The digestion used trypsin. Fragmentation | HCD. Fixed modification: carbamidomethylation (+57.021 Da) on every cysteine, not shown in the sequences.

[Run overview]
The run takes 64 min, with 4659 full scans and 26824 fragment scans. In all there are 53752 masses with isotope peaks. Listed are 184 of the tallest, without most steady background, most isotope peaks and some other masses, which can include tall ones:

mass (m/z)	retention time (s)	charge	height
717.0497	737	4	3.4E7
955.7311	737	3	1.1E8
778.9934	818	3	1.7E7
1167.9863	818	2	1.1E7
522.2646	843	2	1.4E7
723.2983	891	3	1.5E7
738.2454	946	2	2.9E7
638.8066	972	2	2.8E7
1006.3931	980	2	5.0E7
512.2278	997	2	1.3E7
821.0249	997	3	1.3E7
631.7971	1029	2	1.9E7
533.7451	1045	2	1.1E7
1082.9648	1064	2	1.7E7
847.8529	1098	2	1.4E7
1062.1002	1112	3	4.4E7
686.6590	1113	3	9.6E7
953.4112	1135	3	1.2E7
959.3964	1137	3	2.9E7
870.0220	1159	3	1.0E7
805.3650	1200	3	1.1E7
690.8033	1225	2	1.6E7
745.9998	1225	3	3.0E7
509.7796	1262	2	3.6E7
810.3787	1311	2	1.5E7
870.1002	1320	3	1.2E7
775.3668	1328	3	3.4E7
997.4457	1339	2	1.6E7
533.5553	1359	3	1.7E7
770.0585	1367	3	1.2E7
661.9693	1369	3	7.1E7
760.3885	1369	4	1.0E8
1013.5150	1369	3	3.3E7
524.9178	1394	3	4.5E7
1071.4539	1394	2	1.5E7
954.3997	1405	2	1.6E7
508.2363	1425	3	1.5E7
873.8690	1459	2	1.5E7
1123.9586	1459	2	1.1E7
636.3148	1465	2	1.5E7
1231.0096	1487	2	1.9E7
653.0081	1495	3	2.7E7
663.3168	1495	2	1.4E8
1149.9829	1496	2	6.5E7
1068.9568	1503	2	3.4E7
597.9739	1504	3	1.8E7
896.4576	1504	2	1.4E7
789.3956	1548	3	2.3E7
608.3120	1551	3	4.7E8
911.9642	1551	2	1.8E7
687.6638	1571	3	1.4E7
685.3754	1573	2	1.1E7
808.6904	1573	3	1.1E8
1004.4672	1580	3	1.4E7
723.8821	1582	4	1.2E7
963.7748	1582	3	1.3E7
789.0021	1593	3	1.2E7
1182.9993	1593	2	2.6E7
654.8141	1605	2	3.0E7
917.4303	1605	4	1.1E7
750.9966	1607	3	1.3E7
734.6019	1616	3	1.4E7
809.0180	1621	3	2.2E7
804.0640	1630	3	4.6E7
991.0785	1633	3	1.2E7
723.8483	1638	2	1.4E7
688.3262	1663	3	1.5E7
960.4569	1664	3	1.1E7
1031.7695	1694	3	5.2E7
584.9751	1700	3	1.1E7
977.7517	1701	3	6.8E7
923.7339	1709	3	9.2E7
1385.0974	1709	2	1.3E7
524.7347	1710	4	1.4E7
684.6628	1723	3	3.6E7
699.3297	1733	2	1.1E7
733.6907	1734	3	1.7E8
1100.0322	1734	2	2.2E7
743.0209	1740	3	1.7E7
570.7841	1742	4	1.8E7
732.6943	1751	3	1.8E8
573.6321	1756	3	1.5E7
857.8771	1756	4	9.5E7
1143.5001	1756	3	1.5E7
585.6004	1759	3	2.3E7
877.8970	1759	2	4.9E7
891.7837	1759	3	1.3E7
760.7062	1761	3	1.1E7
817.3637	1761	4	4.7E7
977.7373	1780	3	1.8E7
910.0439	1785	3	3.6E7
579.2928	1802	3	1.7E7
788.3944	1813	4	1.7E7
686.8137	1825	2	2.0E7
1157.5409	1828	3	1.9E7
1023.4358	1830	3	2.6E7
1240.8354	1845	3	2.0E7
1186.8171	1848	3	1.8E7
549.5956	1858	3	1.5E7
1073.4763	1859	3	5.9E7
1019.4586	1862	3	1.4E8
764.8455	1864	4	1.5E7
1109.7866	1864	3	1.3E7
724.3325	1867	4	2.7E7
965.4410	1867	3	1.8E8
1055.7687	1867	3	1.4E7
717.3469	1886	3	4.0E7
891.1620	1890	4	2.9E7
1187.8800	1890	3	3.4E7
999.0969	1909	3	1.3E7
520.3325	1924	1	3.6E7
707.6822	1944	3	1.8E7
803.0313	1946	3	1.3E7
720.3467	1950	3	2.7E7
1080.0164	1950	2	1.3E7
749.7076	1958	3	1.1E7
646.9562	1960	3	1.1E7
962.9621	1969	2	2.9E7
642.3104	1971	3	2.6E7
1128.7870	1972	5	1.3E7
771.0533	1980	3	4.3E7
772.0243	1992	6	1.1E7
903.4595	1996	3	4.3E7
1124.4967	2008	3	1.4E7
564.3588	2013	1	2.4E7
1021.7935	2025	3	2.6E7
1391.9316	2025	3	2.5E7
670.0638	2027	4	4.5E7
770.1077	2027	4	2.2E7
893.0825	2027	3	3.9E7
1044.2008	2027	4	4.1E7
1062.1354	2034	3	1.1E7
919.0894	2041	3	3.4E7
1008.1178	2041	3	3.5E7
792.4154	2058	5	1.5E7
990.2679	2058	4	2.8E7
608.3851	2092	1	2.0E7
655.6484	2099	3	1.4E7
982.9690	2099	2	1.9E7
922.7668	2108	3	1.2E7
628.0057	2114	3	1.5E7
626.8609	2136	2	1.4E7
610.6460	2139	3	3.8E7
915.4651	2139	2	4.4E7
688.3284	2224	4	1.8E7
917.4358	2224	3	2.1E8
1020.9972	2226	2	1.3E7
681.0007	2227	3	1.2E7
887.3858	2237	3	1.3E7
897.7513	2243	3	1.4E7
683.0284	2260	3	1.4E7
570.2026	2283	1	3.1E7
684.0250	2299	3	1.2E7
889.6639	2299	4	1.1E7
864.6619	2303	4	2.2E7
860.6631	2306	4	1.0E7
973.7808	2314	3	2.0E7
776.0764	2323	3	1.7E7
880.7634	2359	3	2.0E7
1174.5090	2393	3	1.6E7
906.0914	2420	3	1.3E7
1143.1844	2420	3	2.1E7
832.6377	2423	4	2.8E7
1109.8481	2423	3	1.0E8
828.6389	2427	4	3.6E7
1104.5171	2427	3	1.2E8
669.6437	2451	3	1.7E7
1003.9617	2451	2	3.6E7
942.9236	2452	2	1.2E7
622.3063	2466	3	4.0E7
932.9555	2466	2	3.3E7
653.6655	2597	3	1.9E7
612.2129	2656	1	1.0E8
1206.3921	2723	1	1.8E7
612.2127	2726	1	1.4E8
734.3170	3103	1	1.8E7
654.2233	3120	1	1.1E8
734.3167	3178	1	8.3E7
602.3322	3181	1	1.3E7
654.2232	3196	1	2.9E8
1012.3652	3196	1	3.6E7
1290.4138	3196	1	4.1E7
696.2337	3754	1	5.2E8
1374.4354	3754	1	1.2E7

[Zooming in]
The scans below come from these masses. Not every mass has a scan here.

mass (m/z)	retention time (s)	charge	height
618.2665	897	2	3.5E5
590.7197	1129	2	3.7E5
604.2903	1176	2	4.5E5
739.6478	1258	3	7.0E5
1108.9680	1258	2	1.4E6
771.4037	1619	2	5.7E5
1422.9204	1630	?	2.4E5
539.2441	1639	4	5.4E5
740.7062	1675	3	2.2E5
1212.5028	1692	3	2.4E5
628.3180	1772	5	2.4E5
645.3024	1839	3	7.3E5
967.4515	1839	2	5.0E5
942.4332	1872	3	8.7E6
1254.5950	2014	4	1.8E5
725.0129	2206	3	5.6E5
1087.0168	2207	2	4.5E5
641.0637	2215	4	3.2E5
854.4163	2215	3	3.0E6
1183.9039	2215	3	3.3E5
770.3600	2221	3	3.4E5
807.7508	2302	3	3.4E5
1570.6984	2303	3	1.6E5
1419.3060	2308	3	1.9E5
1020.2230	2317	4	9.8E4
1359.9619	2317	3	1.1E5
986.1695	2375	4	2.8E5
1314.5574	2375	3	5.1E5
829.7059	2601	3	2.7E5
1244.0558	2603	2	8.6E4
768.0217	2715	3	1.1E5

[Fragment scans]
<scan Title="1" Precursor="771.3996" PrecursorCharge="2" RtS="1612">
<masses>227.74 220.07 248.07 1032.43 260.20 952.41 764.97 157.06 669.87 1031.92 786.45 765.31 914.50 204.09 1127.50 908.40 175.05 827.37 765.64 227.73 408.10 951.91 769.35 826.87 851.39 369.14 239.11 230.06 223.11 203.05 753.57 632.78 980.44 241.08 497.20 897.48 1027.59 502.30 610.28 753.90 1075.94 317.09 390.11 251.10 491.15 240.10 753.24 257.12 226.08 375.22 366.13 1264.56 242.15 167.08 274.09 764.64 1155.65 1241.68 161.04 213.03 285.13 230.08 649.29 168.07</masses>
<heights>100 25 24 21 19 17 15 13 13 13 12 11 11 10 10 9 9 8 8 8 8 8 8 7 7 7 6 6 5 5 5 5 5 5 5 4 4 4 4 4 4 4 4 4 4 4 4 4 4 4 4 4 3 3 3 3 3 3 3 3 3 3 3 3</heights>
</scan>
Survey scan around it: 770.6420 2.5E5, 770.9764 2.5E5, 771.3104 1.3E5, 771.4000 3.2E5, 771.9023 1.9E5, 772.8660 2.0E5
Peptide: EEQQLQGNINQLK
Confidence: highly likely, 90%
Competing matches: none found
Ions assigned: 241.08 is b2-H2O, 260.20 is y2, 369.14 is b3-H2O, 497.20 is b4-H2O, 502.30 is y4, 610.28 is b5-H2O, 786.45 is y7, 897.48 is y8-NH3, 914.50 is y8, 1027.59 is y9, 1155.65 is y10

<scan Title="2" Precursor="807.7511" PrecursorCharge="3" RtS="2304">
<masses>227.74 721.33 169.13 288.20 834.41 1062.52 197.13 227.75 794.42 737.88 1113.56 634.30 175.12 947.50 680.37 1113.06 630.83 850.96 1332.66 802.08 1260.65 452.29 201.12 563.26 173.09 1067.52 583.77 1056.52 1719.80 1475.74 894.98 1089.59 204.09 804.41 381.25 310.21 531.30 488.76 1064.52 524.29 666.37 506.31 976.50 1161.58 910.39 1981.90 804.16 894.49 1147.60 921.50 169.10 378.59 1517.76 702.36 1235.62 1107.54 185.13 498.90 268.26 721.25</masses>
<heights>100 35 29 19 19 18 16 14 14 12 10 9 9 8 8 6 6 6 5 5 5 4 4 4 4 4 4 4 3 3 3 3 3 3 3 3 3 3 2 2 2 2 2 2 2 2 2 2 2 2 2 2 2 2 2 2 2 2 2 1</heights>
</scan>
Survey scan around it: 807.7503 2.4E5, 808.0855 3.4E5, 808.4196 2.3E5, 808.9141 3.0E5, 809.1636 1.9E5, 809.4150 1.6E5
Peptide: PVIAAIHGGCIGGGVDLISACDIR
Confidence: almost certain, 99%
Competing matches: none found
Ions assigned: 169.13 is a2, 175.12 is y1, 185.13 is internal-IA, 197.13 is b2, 201.12 is internal-IS, 288.20 is y2, 310.21 is b3, 381.25 is b4, 452.29 is b5, 488.76 is b10++, 563.26 is y4, 630.83 is b14++, 634.30 is y5, 680.37 is b15++, 721.33 is y6, 737.88 is b16++, 794.42 is b17++, 802.08 is precursor-NH3+++, 834.41 is y7, 850.96 is b18++, 947.50 is y8, 976.50 is b10, 1056.52 is y21++, 1062.52 is y9, 1067.52 is b22++, 1089.59 is b11, 1113.06 is y22++, 1113.56 is y22++ 13C, 1260.65 is b14, 1332.66 is y13, 1719.80 is y17

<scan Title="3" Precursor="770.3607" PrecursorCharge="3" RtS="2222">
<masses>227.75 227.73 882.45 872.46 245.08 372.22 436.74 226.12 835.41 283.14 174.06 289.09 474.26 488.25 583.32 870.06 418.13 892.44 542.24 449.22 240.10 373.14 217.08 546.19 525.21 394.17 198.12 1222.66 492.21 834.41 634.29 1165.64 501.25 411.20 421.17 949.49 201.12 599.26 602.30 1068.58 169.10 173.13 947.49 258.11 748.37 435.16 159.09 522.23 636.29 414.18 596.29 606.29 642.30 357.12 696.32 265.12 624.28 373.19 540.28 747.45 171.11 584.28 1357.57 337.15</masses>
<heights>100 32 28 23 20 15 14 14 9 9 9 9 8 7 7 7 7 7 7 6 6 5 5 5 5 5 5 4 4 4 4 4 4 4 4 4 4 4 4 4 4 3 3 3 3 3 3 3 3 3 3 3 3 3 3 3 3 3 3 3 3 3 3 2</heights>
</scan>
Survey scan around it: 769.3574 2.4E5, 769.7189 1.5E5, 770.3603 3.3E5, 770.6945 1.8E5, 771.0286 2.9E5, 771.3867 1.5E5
Peptide: (ac)-MDEQPQGMQGPPVPQFQPQK
Confidence: highly likely, 90%
Competing matches: none found
Ions assigned: 174.06 is b1, 283.14 is internal-PQG, 289.09 is b2, 372.22 is y3, 373.14 is internal-DEQ, 373.19 is internal-PQF, 411.20 is internal-QPQG, 414.18 is internal-PQGM, 418.13 is b3, 436.74 is y7++, 501.25 is internal-PQFQ, 542.24 is internal-PQGMQ, 546.19 is b4, 583.32 is y10++, 599.26 is internal-PQGMQG, 872.46 is y7, 882.45 is y16++, 1068.58 is y9, 1165.64 is y10, 1222.66 is y11

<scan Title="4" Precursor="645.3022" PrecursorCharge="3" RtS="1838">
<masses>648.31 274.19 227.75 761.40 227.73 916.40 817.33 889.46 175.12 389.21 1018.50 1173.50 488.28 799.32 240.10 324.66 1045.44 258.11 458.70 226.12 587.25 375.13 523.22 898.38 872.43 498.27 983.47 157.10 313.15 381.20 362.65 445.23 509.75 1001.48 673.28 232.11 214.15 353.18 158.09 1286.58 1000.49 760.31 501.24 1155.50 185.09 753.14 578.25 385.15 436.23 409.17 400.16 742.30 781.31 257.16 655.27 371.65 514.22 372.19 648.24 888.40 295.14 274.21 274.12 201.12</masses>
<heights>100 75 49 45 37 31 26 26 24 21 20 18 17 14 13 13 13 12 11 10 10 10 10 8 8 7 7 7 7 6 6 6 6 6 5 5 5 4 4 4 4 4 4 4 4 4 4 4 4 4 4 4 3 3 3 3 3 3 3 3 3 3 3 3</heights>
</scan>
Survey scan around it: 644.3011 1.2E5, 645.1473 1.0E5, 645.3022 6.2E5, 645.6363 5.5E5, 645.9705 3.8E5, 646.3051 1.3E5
Peptide: SPQSN(deam)GTSGVEQICVDVR
Confidence: highly likely, 90%
Competing matches: none found
Ions assigned: 157.10 is a2, 158.09 is y1-NH3, 175.12 is y1, 185.09 is b2, 226.12 is internal-PQ, 240.10 is internal-EQ-H2O, 257.16 is y2-NH3, 258.11 is internal-EQ, 274.12 is internal-IC, 274.19 is y2, 295.14 is b3-H2O, 313.15 is b3, 324.66 is y5++, 372.19 is y3-NH3, 375.13 is internal-CVD, 381.20 is y6++, 389.21 is y3, 436.23 is y7-H2O++, 445.23 is y7++, 488.28 is y4, 501.24 is y8-NH3++, 509.75 is y8++, 648.31 is y5, 655.27 is b7-H2O, 673.28 is b7, 742.30 is b8-H2O, 760.31 is b8, 761.40 is y6, 799.32 is b9-H2O, 817.33 is b9, 872.43 is y7-NH3, 888.40 is a10, 889.46 is y7, 898.38 is b10-H2O, 916.40 is b10, 1000.49 is y8-H2O, 1001.48 is y8-NH3, 1018.50 is y8, 1045.44 is b11, 1155.50 is b12-H2O, 1173.50 is b12, 1286.58 is b13

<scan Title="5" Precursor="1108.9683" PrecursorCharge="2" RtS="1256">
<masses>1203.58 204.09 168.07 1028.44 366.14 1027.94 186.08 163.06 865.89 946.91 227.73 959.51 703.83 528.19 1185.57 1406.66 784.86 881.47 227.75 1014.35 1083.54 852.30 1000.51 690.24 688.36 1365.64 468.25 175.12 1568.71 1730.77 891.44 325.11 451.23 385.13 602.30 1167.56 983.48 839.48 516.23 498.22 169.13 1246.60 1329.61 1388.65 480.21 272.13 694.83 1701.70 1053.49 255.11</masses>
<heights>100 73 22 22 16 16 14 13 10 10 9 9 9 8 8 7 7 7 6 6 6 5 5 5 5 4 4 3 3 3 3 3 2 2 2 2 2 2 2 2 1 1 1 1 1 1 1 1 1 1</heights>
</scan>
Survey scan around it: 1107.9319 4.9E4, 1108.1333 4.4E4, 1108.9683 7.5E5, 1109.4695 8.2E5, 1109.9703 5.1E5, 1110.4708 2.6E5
Peptide: EDGTLPVN(HexNAc2Hex5)R
Confidence: highly likely, 90%
Competing matches: none found
Ions assigned: 168.07 is HexNAc-2H2O oxonium, 175.12 is y1, 186.08 is HexNAc-H2O oxonium, 204.09 is HexNAc oxonium, 272.13 is y2-NH3, 366.14 is HexHexNAc oxonium, 385.13 is b4-H2O, 468.25 is y4-NH3, 498.22 is b5-H2O, 516.23 is b5, 528.19 is Hex2HexNAc oxonium, 602.30 is Y1++, 703.83 is Y2++, 784.86 is Y3++, 865.89 is Y4++, 946.91 is Y5++, 1000.51 is Y0, 1203.58 is Y1, 1406.66 is Y2, 1568.71 is Y3, 1730.77 is Y4

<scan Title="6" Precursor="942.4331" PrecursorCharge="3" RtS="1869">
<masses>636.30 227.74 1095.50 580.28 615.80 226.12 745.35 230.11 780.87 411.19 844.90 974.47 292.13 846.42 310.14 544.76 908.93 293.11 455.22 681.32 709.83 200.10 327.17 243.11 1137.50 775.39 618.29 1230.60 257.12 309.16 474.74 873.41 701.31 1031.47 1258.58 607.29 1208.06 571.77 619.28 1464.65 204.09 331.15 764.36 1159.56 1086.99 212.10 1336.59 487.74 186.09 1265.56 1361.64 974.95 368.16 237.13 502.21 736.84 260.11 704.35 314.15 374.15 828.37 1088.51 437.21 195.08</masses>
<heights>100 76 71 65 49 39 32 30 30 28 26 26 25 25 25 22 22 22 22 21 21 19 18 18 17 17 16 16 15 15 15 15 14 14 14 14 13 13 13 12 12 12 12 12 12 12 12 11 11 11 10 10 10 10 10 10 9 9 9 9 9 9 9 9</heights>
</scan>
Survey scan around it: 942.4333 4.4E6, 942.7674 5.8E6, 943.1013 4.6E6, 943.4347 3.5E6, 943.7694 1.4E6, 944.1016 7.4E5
Peptide: ARCVAESTAVCRAQGDPHYTTFDGR
Confidence: about even, 60%
Competing matches: something else, about even, 40%
Ions assigned: 681.32 is b12++, 780.87 is b14++, 974.95 is b18-H2O++, 1265.56 is y11, 1361.64 is b12, 1464.65 is y13

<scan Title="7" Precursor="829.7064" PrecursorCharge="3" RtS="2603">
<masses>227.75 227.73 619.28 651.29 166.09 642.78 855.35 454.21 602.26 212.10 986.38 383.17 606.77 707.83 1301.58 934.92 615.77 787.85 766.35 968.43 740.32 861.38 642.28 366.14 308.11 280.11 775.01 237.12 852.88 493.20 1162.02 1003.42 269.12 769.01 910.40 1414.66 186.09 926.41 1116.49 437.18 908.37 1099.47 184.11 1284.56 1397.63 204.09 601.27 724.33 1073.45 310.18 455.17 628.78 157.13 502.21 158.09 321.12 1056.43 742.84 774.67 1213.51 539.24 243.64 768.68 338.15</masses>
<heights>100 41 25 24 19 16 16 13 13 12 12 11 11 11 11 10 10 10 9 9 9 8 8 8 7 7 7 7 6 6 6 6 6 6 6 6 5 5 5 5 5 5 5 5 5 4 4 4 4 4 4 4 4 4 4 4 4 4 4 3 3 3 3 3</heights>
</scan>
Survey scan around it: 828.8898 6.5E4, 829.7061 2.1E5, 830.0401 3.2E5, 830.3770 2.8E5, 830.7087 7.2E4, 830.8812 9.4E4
Peptide: QTFTGHESDINAICFFPNGNAF
Confidence: highly likely, 90%
Competing matches: none found
Ions assigned: 158.09 is internal-NA-CO, 166.09 is y1, 186.09 is internal-NA, 212.10 is b2-H2O, 237.12 is y2, 269.12 is internal-PNG, 280.11 is internal-CF-CO, 308.11 is internal-CF, 383.17 is internal-PNGN, 454.21 is internal-PNGNA, 455.17 is internal-CFF, 493.20 is b9-H2O++, 502.21 is b9++, 602.26 is y6-NH3, 606.77 is b11-H2O++, 615.77 is b11++, 619.28 is y6, 642.28 is b12-H2O++, 642.78 is b12-NH3++, 651.29 is b12++, 707.83 is b13++, 766.35 is y7, 787.85 is b14++, 861.38 is b15++, 926.41 is b16-NH3++, 934.92 is b16++, 986.38 is b9-NH3, 1003.42 is b9, 1056.43 is y9-NH3, 1073.45 is y9, 1099.47 is b10-NH3, 1116.49 is b10, 1213.51 is b11-NH3, 1284.56 is b12-NH3, 1301.58 is b12, 1397.63 is b13-NH3, 1414.66 is b13

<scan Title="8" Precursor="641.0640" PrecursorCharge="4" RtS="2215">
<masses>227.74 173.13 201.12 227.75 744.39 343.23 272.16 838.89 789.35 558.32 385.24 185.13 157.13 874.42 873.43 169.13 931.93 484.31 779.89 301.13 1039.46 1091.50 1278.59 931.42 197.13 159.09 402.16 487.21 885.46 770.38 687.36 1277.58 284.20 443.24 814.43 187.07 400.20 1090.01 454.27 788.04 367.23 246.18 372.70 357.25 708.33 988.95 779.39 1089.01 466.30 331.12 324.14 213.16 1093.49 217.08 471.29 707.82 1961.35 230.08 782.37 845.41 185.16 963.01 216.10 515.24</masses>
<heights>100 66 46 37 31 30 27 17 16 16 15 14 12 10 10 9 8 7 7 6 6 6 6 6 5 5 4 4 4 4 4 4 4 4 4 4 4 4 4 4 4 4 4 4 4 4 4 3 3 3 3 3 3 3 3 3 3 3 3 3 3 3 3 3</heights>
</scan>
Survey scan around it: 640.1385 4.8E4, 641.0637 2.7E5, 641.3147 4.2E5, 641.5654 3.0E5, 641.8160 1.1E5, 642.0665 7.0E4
Peptide: TVALVTDNAVYHWSMEGESQPVK
Confidence: almost certain, 99%
Competing matches: none found
Ions assigned: 157.13 is internal-AL-CO, 159.09 is W immonium, 169.13 is internal-PV-CO, 173.13 is a2, 185.13 is internal-AL, 185.16 is internal-LV-CO, 187.07 is internal-EG, 197.13 is internal-PV, 201.12 is b2, 213.16 is internal-LV, 216.10 is internal-SQ, 217.08 is internal-TD, 230.08 is internal-DN, 246.18 is y2, 272.16 is b3, 284.20 is internal-VAL, 301.13 is internal-YH, 324.14 is internal-HW, 331.12 is internal-TDN, 343.23 is y3, 357.25 is a4, 367.23 is b4-H2O, 372.70 is y7++, 385.24 is b4, 400.20 is internal-VYH, 402.16 is internal-TDNA, 454.27 is y4-NH3, 466.30 is b5-H2O, 471.29 is y4, 484.31 is b5, 487.21 is internal-YHW, 558.32 is y5, 687.36 is y6, 707.82 is y12++, 708.33 is y12++ 13C, 744.39 is y7, 770.38 is b14-H2O++, 779.39 is b14++, 779.89 is b14++ 13C, 789.35 is y13++, 814.43 is b8, 838.89 is y14++, 873.43 is y8, 874.42 is y15++, 885.46 is b9, 931.42 is y16++, 931.93 is y16++ 13C, 988.95 is y17++, 1039.46 is y18++, 1089.01 is y19++, 1091.50 is y10, 1277.58 is y11, 1278.59 is y11 13C

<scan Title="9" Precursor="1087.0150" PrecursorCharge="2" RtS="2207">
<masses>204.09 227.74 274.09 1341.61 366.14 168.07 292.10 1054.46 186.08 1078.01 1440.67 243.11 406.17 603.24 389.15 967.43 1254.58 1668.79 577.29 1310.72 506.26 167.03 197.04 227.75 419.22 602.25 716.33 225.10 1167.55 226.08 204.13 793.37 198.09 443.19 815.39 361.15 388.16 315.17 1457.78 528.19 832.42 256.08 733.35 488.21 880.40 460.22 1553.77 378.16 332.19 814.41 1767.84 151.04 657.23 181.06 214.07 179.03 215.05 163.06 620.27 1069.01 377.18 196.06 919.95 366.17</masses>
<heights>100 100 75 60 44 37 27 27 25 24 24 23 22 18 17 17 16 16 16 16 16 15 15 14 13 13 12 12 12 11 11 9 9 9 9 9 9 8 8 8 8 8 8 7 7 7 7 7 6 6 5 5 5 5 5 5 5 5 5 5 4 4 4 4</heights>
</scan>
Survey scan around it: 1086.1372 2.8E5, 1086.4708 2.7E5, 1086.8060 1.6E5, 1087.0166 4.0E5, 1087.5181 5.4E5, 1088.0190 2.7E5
Peptide: QNYVDLVSSLSSSSEASSQGK
Confidence: almost certain, 99%
Competing matches: none found
Ions assigned: 204.13 is y2, 225.10 is b2-H2O, 226.08 is b2-NH3, 243.11 is b2, 315.17 is y3-NH3, 332.19 is y3, 377.18 is internal-NYV, 378.16 is internal-YVD, 388.16 is b3-H2O, 389.15 is b3-NH3, 406.17 is b3, 419.22 is y4, 488.21 is b4-NH3, 506.26 is y5, 577.29 is y6, 602.25 is b5-H2O, 603.24 is b5-NH3, 620.27 is b5, 716.33 is b6-NH3, 733.35 is b6, 793.37 is y8, 814.41 is b7-H2O, 815.39 is b7-NH3, 832.42 is b7, 880.40 is y9, 967.43 is y10, 1054.46 is y11, 1078.01 is precursor-H2O++, 1167.55 is y12, 1254.58 is y13, 1341.61 is y14, 1440.67 is y15, 1553.77 is y16, 1668.79 is y17

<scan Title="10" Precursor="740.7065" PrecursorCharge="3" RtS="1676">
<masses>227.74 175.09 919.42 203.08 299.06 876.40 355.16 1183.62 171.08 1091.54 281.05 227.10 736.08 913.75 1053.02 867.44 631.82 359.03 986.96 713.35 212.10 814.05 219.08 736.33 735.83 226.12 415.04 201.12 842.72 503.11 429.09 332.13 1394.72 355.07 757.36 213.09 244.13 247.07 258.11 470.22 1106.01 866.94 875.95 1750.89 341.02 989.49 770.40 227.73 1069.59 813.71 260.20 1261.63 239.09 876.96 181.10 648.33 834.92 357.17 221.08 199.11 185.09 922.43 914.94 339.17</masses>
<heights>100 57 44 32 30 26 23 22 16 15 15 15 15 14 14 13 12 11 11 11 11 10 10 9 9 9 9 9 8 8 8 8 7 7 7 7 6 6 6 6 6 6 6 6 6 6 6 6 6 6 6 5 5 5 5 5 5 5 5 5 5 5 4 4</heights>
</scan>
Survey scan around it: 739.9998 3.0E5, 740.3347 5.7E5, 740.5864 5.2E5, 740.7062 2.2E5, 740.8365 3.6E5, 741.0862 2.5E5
Peptide: DIQPRPPPPANPNPTSAPEQP
Confidence: highly likely, 90%
Competing matches: none found
Ions assigned: 201.12 is a2, 226.12 is y2-H2O, 227.10 is y2-NH3, 244.13 is y2, 339.17 is b3-H2O, 355.16 is y3-H2O, 357.17 is b3, 470.22 is y4, 866.94 is b17-H2O++, 867.44 is b17-NH3++, 875.95 is b17++, 922.43 is y9-H2O, 1053.02 is b20++, 1069.59 is b10, 1183.62 is b11, 1394.72 is b13, 1750.89 is b17

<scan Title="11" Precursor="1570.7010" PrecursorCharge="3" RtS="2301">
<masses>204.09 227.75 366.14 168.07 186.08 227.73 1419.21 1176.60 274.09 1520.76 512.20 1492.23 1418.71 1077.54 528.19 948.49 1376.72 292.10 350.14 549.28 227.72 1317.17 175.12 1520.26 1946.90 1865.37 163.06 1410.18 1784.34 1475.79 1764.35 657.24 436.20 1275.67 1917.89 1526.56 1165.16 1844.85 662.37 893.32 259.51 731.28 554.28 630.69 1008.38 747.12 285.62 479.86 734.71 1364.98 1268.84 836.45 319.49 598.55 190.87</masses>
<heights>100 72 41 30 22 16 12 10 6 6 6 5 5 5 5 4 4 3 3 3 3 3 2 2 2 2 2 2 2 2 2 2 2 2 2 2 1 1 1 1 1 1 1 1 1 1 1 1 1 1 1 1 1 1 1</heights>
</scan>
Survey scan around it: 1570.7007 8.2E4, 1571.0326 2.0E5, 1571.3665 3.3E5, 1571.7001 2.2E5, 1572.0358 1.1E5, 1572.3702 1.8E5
Peptide: GSQGQFPLTQNVTVVEGGTAILTCR, glycosylated (about 2077 Da of glycan, composition uncertain)
Confidence: highly likely, 90%
Competing matches: none found
Ions assigned: 168.07 is HexNAc-2H2O oxonium, 175.12 is y1, 186.08 is HexNAc-H2O oxonium, 204.09 is HexNAc oxonium, 366.14 is HexHexNAc oxonium, 436.20 is y3, 512.20 is HexHexNAcFuc oxonium, 528.19 is Hex2HexNAc oxonium, 549.28 is y4, 662.37 is y5, 948.49 is y9, 1077.54 is y10, 1176.60 is y11, 1275.67 is y12, 1317.17 is Y0++, 1376.72 is y13, 1418.71 is Y1++, 1419.21 is Y1++ 13C, 1475.79 is y14, 1520.26 is Y2++, 1520.76 is Y2++ 13C

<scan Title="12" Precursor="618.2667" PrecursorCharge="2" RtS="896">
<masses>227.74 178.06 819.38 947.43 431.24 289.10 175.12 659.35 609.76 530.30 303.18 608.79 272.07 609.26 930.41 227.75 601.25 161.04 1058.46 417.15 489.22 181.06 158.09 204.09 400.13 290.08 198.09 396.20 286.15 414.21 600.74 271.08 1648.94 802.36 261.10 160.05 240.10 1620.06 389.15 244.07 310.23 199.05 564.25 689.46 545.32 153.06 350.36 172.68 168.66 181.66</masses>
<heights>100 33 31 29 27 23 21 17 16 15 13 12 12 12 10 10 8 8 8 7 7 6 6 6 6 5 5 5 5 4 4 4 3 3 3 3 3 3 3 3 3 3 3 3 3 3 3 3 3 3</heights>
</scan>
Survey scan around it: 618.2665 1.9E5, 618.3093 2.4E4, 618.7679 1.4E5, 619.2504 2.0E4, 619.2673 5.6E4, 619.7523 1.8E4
Peptide: CQQCEVQQR
Confidence: almost certain, 99%
Competing matches: none found
Ions assigned: 158.09 is y1-NH3, 175.12 is y1, 261.10 is a2, 271.08 is b2-H2O, 272.07 is b2-NH3, 286.15 is y2-NH3, 289.10 is b2, 290.08 is internal-CE, 303.18 is y2, 389.15 is internal-CEV, 400.13 is b3-NH3, 414.21 is y3-NH3, 417.15 is b3, 431.24 is y3, 530.30 is y4, 609.26 is precursor-H2O++, 609.76 is precursor-NH3++, 659.35 is y5, 802.36 is y6-NH3, 819.38 is y6, 930.41 is y7-NH3, 947.43 is y7, 1058.46 is y8-NH3

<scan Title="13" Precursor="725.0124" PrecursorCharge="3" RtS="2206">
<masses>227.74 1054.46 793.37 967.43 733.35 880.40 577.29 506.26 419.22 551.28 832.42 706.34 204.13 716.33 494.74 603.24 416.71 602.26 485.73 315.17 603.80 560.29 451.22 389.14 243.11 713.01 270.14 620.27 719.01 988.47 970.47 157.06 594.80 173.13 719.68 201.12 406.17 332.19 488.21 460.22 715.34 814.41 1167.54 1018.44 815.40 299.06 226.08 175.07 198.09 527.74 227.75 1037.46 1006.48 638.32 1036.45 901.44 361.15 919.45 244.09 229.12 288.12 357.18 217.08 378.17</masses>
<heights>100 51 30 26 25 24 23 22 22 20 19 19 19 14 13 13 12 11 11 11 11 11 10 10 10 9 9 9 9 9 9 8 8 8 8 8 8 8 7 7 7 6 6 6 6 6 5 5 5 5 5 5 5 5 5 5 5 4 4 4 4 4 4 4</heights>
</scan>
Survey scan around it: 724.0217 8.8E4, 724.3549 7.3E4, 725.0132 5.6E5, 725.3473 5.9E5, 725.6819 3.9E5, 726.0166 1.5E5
The same neutral mass as scan 9, in a different charge state and at about the same time. Recurring here: scan 9's y4, y5, y6, y8, y9, y10, y11 and y12.
Peptide: QNYVDLVSSLSSSSEASSQGK
Confidence: almost certain, 99%
Competing matches: none found
Ions assigned: 157.06 is internal-SS-H2O, 173.13 is internal-SL-CO, 175.07 is internal-SS, 201.12 is internal-SL, 204.13 is y2, 217.08 is internal-SE, 226.08 is b2-NH3, 229.12 is internal-DL, 243.11 is b2, 288.12 is internal-SEA, 315.17 is y3-NH3, 332.19 is y3, 378.17 is internal-YVD, 389.14 is b3-NH3, 406.17 is b3, 419.22 is y4, 488.21 is b4-NH3, 506.26 is y5, 527.74 is y11++, 577.29 is y6, 602.26 is b5-H2O, 603.24 is b5-NH3, 620.27 is b5, 706.34 is y7, 715.34 is b6-H2O, 716.33 is b6-NH3, 719.01 is precursor-H2O+++, 733.35 is b6, 793.37 is y8, 814.41 is b7-H2O, 815.40 is b7-NH3, 832.42 is b7, 880.40 is y9, 901.44 is b8-H2O, 919.45 is b8, 967.43 is y10, 988.47 is b9-H2O, 1006.48 is b9, 1036.45 is y11-H2O, 1037.46 is y11-H2O 13C, 1054.46 is y11, 1167.54 is y12

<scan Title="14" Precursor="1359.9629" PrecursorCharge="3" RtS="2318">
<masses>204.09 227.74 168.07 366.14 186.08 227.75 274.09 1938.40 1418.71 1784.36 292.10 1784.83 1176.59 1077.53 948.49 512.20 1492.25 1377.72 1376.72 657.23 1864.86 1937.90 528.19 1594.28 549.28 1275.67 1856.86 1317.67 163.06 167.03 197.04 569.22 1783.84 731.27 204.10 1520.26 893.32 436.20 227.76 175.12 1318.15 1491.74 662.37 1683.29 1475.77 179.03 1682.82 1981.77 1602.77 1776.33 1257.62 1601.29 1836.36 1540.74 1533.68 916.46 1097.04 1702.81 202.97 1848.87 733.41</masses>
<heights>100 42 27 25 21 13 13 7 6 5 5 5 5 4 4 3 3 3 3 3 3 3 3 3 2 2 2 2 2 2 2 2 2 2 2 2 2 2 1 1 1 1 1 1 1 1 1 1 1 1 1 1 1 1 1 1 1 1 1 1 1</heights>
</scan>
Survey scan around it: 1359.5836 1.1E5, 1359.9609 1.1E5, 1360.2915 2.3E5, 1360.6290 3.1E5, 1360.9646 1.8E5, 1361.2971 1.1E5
Peptide: GSQGQFPLTQNVTVVEGGTAILTCR with an N-glycan of about 1445 Da, composition not settled
Confidence: highly likely, 90%
Competing matches: none found
Ions assigned: 168.07 is HexNAc-2H2O oxonium, 175.12 is y1, 186.08 is HexNAc-H2O oxonium, 204.09 is HexNAc oxonium, 366.14 is HexHexNAc oxonium, 436.20 is y3, 512.20 is HexHexNAcFuc oxonium, 528.19 is Hex2HexNAc oxonium, 549.28 is y4, 662.37 is y5, 733.41 is y6, 916.46 is b9, 948.49 is y9, 1077.53 is y10, 1176.59 is y11, 1257.62 is b12, 1275.67 is y12, 1376.72 is y13, 1377.72 is y13 13C, 1418.71 is Y1++, 1475.77 is y14, 1491.74 is Y1+Fuc++, 1492.25 is Y1+Fuc++ 13C, 1520.26 is Y2++, 1601.29 is Y3++

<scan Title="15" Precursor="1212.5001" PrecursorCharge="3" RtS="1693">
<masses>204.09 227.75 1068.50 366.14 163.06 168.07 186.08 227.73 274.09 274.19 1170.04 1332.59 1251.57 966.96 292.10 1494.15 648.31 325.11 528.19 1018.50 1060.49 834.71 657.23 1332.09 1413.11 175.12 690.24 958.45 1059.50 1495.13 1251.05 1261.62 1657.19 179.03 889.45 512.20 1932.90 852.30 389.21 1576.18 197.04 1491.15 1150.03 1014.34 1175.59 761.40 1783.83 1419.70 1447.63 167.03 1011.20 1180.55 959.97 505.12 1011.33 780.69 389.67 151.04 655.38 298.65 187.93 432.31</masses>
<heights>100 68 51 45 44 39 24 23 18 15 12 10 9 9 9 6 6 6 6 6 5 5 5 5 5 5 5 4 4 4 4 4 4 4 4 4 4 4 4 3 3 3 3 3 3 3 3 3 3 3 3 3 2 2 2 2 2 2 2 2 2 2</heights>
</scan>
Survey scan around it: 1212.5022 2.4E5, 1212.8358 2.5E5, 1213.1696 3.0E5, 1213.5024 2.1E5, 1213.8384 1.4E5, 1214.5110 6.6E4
Peptide: SPQSNGTSGVEQICVDVR with an N-glycan of about 1703 Da, composition not settled
Confidence: highly likely, 90%
Competing matches: none found
Ions assigned: 168.07 is HexNAc-2H2O oxonium, 175.12 is y1, 186.08 is HexNAc-H2O oxonium, 204.09 is HexNAc oxonium, 274.19 is y2, 366.14 is HexHexNAc oxonium, 389.21 is y3, 528.19 is Hex2HexNAc oxonium, 648.31 is y5, 761.40 is y6, 889.45 is y7, 966.96 is Y0++, 1018.50 is y8, 1068.50 is Y1++, 1170.04 is Y2++, 1251.05 is Y3++, 1251.57 is Y3++ 13C, 1261.62 is y11, 1332.09 is Y4++, 1332.59 is Y4++ 13C, 1413.11 is Y5++, 1419.70 is y13, 1932.90 is Y0

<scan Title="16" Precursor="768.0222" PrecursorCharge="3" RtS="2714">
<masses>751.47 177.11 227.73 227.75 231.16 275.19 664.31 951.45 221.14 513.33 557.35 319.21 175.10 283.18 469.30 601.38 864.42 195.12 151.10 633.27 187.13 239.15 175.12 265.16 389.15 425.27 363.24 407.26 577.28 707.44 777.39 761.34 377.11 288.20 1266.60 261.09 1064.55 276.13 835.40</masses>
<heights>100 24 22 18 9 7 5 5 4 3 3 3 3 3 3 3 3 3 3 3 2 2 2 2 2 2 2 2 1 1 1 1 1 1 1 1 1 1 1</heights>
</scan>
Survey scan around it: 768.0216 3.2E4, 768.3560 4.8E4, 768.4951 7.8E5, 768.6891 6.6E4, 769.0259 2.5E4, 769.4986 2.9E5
Peptide: MEQMLGAFQSDLSSISCEIR
Confidence: highly likely, 90%
Competing matches: none found
Ions assigned: 175.12 is y1, 261.09 is b2, 288.20 is y2, 389.15 is b3, 577.28 is y4, 633.27 is b5, 664.31 is y5, 761.34 is b7, 777.39 is y6, 835.40 is y15++, 864.42 is y7, 951.45 is y8, 1064.55 is y9, 1266.60 is y11

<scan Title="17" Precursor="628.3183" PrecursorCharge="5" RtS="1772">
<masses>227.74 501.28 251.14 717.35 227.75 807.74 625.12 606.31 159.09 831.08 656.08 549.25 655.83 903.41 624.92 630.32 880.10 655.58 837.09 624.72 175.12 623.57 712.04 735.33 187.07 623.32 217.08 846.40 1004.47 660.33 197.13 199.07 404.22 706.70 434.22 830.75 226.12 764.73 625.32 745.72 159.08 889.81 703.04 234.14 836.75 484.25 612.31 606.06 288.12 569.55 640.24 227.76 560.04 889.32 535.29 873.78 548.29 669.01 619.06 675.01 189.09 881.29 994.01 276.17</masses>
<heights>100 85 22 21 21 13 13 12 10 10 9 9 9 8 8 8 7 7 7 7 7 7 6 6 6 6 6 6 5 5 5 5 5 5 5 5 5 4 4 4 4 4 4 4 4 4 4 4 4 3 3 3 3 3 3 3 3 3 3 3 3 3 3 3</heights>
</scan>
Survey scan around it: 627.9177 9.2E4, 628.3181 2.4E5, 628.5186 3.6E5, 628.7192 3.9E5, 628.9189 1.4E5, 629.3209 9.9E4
Peptide: VPADLRIISAHGCKVDNSSLTGESEPQTR
Confidence: highly likely, 90%
Competing matches: none found
Ions assigned: 175.12 is y1, 197.13 is b2, 251.14 is y4++, 276.17 is y2, 288.12 is internal-TGE, 404.22 is y3, 484.25 is y4-NH3, 501.28 is y4, 612.31 is y5-H2O, 624.72 is precursor-H2O^5, 624.92 is precursor-NH3^5, 625.12 is precursor-NH3^5 13C, 625.32 is precursor-NH3^5 13C2, 630.32 is y5, 712.04 is b20+++, 717.35 is y6, 745.72 is b21+++, 764.73 is b22+++, 807.74 is b23+++, 836.75 is b24+++, 837.09 is b24+++ 13C, 846.40 is y7, 903.41 is y8, 1004.47 is y9

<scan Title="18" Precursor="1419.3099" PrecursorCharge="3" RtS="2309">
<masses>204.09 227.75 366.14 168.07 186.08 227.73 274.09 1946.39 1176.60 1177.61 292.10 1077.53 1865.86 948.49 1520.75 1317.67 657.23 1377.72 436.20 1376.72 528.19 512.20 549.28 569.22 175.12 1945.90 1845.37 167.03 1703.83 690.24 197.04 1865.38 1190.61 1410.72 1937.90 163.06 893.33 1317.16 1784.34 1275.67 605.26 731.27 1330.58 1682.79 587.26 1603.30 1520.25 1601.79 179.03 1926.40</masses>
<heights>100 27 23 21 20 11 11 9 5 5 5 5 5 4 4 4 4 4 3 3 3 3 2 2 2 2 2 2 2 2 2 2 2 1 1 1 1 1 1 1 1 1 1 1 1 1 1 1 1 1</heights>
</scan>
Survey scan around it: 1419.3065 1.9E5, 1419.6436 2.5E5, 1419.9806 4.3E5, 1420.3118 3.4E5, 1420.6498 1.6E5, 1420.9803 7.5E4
Peptide: GSQGQFPLTQNVTVVEGGTAILTCR plus an N-glycan near 1623 Da; its composition is open
Confidence: highly likely, 90%
Competing matches: none found
Ions assigned: 168.07 is HexNAc-2H2O oxonium, 175.12 is y1, 186.08 is HexNAc-H2O oxonium, 204.09 is HexNAc oxonium, 366.14 is HexHexNAc oxonium, 436.20 is y3, 528.19 is Hex2HexNAc oxonium, 549.28 is y4, 587.26 is b6-H2O, 605.26 is b6, 948.49 is y9, 1077.53 is y10, 1176.60 is y11, 1177.61 is y11 13C, 1275.67 is y12, 1317.16 is Y0++, 1376.72 is y13, 1377.72 is y13 13C, 1520.25 is Y2++

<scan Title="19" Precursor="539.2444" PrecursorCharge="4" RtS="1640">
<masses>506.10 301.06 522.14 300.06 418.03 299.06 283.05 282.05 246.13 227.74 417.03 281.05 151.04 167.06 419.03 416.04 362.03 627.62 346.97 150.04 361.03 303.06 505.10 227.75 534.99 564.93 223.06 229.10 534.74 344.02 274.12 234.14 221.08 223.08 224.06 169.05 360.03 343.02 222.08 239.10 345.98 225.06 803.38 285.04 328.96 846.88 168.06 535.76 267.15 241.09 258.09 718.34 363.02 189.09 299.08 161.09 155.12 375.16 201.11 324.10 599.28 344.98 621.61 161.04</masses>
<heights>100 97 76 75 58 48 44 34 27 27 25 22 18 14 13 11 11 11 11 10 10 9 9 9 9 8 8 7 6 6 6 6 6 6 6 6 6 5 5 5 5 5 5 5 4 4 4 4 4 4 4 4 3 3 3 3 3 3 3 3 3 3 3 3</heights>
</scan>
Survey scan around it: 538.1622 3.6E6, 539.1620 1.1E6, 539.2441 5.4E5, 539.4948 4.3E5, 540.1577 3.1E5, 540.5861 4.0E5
Peptide: CLSTPCHTSGHICYFVSK
Confidence: less likely, 35%
Competing matches: something else, more likely than not, 65%
Ions assigned: 234.14 is y2, 246.13 is a2, 274.12 is b2, 534.74 is precursor-H2O++++, 534.99 is precursor-NH3++++, 564.93 is y14+++, 627.62 is y16+++, 718.34 is y12++, 803.38 is y6, 846.88 is y14++

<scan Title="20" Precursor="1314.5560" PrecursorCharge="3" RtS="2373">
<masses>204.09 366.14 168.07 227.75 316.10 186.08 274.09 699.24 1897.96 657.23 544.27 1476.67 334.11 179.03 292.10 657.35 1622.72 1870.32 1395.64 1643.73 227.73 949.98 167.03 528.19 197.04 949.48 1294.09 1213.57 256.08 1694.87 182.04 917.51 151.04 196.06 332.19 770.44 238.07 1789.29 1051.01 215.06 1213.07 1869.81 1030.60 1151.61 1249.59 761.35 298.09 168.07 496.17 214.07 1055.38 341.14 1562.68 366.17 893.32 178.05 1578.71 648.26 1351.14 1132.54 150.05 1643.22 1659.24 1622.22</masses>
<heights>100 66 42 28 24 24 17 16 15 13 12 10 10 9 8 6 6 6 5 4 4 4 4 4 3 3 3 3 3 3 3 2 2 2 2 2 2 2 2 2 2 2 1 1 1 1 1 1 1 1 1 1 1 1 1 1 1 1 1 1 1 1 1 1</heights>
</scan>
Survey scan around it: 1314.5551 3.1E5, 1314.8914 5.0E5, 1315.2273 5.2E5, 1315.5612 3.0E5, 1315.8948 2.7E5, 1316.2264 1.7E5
Peptide: YTGNASALFILPDQGK with an N-glycan of about 2246 Da, composition not settled, taking the precursor as the M+1 isotope peak
Confidence: highly likely, 90%
Competing matches: none found
Ions assigned: 168.07 is HexNAc-2H2O oxonium, 186.08 is HexNAc-H2O oxonium, 204.09 is HexNAc oxonium, 274.09 is NeuAc-H2O oxonium, 292.10 is NeuAc oxonium, 332.19 is y3, 341.14 is internal-PDQ, 366.14 is HexHexNAc oxonium, 528.19 is Hex2HexNAc oxonium, 544.27 is y5, 648.26 is b7-NH3, 657.23 is HexHexNAcNeuAc oxonium, 657.35 is y6, 761.35 is b8-NH3, 770.44 is y7, 917.51 is y8, 949.48 is Y1++, 949.98 is Y1++ 13C, 1030.60 is y9, 1051.01 is Y2++, 1151.61 is b11, 1213.07 is Y4++, 1213.57 is Y4++ 13C, 1294.09 is Y5++, 1694.87 is Y0, 1897.96 is Y1

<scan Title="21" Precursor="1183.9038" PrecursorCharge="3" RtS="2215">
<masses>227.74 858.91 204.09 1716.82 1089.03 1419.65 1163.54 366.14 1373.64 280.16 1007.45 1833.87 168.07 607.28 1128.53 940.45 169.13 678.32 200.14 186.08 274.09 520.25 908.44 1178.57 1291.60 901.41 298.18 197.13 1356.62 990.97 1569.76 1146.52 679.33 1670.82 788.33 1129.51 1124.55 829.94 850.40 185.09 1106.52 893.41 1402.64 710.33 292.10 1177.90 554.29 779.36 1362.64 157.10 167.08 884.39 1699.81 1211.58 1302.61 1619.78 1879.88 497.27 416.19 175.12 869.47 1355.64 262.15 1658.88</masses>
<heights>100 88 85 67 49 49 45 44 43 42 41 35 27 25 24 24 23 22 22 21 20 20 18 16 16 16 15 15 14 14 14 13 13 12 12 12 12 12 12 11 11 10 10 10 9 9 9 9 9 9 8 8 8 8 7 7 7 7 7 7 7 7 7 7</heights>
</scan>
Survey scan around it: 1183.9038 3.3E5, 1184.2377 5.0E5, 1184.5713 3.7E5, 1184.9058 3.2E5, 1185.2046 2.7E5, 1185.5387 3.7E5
Peptide: NIPGFNNSGNISSAPVTYPSIGAQGVNNTASGSNSR
Confidence: almost certain, 99%
Competing matches: none found
Ions assigned: 157.10 is internal-GV, 167.08 is internal-PS-H2O, 169.13 is internal-PV-CO, 175.12 is y1, 185.09 is internal-PS, 197.13 is internal-PV, 200.14 is a2, 262.15 is y2, 280.16 is internal-PVT-H2O, 298.18 is internal-PVT, 416.19 is internal-PGFN, 520.25 is y5, 554.29 is internal-PSIGAQ, 607.28 is y6, 678.32 is y7, 710.33 is y15++, 779.36 is y8, 850.40 is y18-NH3++, 858.91 is y18++, 884.39 is b9-NH3, 893.41 is y9, 901.41 is b9, 940.45 is y19++, 990.97 is y20++, 1007.45 is y10, 1089.03 is y22++, 1106.52 is y11, 1124.55 is y23++, 1128.53 is b11, 1146.52 is y12-NH3, 1163.54 is y12, 1177.90 is precursor-H2O+++, 1211.58 is y25++, 1291.60 is y13, 1302.61 is b13, 1355.64 is b14-H2O, 1356.62 is b14-NH3, 1362.64 is y14, 1373.64 is b14, 1402.64 is y15-NH3, 1419.65 is y15, 1569.76 is b16, 1619.78 is y17, 1670.82 is b17, 1699.81 is y18-NH3, 1716.82 is y18, 1833.87 is b18, 1879.88 is y19

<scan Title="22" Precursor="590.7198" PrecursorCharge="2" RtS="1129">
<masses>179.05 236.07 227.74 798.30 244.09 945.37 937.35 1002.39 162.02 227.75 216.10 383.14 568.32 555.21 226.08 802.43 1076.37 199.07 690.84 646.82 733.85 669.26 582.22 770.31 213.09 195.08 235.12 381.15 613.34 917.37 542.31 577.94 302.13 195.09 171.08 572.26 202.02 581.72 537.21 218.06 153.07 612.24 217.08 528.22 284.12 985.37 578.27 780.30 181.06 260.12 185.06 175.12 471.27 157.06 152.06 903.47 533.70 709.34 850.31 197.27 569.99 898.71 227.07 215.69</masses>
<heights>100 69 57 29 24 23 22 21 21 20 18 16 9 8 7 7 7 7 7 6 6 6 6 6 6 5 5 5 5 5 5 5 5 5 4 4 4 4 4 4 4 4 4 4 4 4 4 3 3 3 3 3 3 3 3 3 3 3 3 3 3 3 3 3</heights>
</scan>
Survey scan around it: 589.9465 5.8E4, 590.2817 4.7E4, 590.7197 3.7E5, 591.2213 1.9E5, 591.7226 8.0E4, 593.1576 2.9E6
Peptide: NESSHGGEFGC
Confidence: almost certain, 99%
Competing matches: none found
Ions assigned: 179.05 is y1, 195.09 is internal-HG, 199.07 is internal-ES-H2O, 216.10 is a2, 217.08 is internal-ES, 218.06 is y2-H2O, 226.08 is b2-H2O, 227.07 is b2-NH3, 236.07 is y2, 244.09 is b2, 381.15 is internal-HGGE, 383.14 is y3, 533.70 is y10++, 537.21 is b5-H2O, 555.21 is b5, 581.72 is precursor-H2O++, 582.22 is precursor-H2O++ 13C, 612.24 is b6, 669.26 is b7, 770.31 is a8, 798.30 is b8, 850.31 is y8, 917.37 is a9, 937.35 is y9, 945.37 is b9, 985.37 is b10-NH3, 1002.39 is b10

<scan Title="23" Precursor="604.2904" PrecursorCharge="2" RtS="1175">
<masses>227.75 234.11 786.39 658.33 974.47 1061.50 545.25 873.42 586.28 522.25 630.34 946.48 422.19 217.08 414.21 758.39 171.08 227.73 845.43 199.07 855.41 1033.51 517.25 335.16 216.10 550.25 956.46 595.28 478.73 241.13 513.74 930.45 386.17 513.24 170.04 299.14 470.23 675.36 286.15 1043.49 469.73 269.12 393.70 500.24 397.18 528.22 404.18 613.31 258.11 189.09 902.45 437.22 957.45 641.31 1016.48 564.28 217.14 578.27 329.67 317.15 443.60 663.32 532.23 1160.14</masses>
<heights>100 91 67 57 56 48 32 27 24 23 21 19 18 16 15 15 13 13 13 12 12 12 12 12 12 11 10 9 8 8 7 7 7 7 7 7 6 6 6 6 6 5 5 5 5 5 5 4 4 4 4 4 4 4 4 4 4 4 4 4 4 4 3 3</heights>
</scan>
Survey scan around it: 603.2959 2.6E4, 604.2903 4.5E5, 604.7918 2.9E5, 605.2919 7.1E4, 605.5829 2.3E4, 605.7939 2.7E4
Peptide: REQMLQSTSQ
Confidence: almost certain, 99%
Competing matches: none found
Ions assigned: 171.08 is internal-ST-H2O, 189.09 is internal-ST, 216.10 is y2-H2O, 217.08 is y2-NH3, 234.11 is y2, 258.11 is internal-EQ, 269.12 is b2-NH3, 286.15 is b2, 317.15 is y3-H2O, 329.67 is b5++, 335.16 is y3, 393.70 is b6++, 397.18 is b3-NH3, 404.18 is y4-H2O, 414.21 is b3, 422.19 is y4, 437.22 is b7++, 478.73 is b8-H2O++, 517.25 is a4, 522.25 is b9-H2O++, 528.22 is b4-NH3, 532.23 is y5-H2O, 545.25 is b4, 550.25 is y5, 595.28 is precursor-H2O++, 630.34 is a5, 641.31 is b5-NH3, 658.33 is b5, 758.39 is a6, 786.39 is b6, 845.43 is a7, 855.41 is b7-H2O, 873.42 is b7, 946.48 is a8, 956.46 is b8-H2O, 957.45 is b8-NH3, 974.47 is b8, 1033.51 is a9, 1043.49 is b9-H2O, 1061.50 is b9

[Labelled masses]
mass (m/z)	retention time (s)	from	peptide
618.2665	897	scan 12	CQQCEVQQR
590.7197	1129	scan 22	NESSHGGEFGC
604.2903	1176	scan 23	REQMLQSTSQ
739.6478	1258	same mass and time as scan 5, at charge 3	EDGTLPVN(HexNAc2Hex5)R
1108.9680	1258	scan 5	EDGTLPVN(HexNAc2Hex5)R
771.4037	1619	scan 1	EEQQLQGNINQLK
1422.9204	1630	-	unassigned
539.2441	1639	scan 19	CLSTPCHTSGHICYFVSK (only a guess)
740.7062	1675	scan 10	DIQPRPPPPANPNPTSAPEQP
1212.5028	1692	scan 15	SPQSNGTSGVEQICVDVR plus an N-glycan near 1703 Da; its composition is open
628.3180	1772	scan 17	VPADLRIISAHGCKVDNSSLTGESEPQTR
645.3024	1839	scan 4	SPQSN(deam)GTSGVEQICVDVR
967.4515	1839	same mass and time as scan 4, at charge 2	SPQSN(deam)GTSGVEQICVDVR
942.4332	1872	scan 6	ARCVAESTAVCRAQGDPHYTTFDGR (uncertain)
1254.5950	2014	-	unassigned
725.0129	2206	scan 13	QNYVDLVSSLSSSSEASSQGK
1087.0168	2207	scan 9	QNYVDLVSSLSSSSEASSQGK
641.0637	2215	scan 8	TVALVTDNAVYHWSMEGESQPVK
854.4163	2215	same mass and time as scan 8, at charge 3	TVALVTDNAVYHWSMEGESQPVK
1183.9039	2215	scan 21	NIPGFNNSGNISSAPVTYPSIGAQGVNNTASGSNSR
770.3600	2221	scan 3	(ac)-MDEQPQGMQGPPVPQFQPQK
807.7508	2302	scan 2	PVIAAIHGGCIGGGVDLISACDIR
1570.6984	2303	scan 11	GSQGQFPLTQNVTVVEGGTAILTCR with an N-glycan of about 2077 Da, composition not settled
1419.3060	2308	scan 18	GSQGQFPLTQNVTVVEGGTAILTCR, glycosylated (about 1623 Da of glycan, composition uncertain)
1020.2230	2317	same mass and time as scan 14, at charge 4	GSQGQFPLTQNVTVVEGGTAILTCR carrying about 1445 Da of N-glycan of unsettled composition
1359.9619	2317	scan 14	GSQGQFPLTQNVTVVEGGTAILTCR carrying about 1445 Da of N-glycan of unsettled composition
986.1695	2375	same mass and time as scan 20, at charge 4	YTGNASALFILPDQGK plus an N-glycan near 2246 Da; its composition is open, taking the precursor as the M+1 isotope peak
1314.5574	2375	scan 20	YTGNASALFILPDQGK with an N-glycan of about 2246 Da, composition not settled, taking the precursor as the M+1 isotope peak
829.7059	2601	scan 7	QTFTGHESDINAICFFPNGNAF
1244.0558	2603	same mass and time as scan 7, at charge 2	QTFTGHESDINAICFFPNGNAF
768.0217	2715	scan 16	MEQMLGAFQSDLSSISCEIR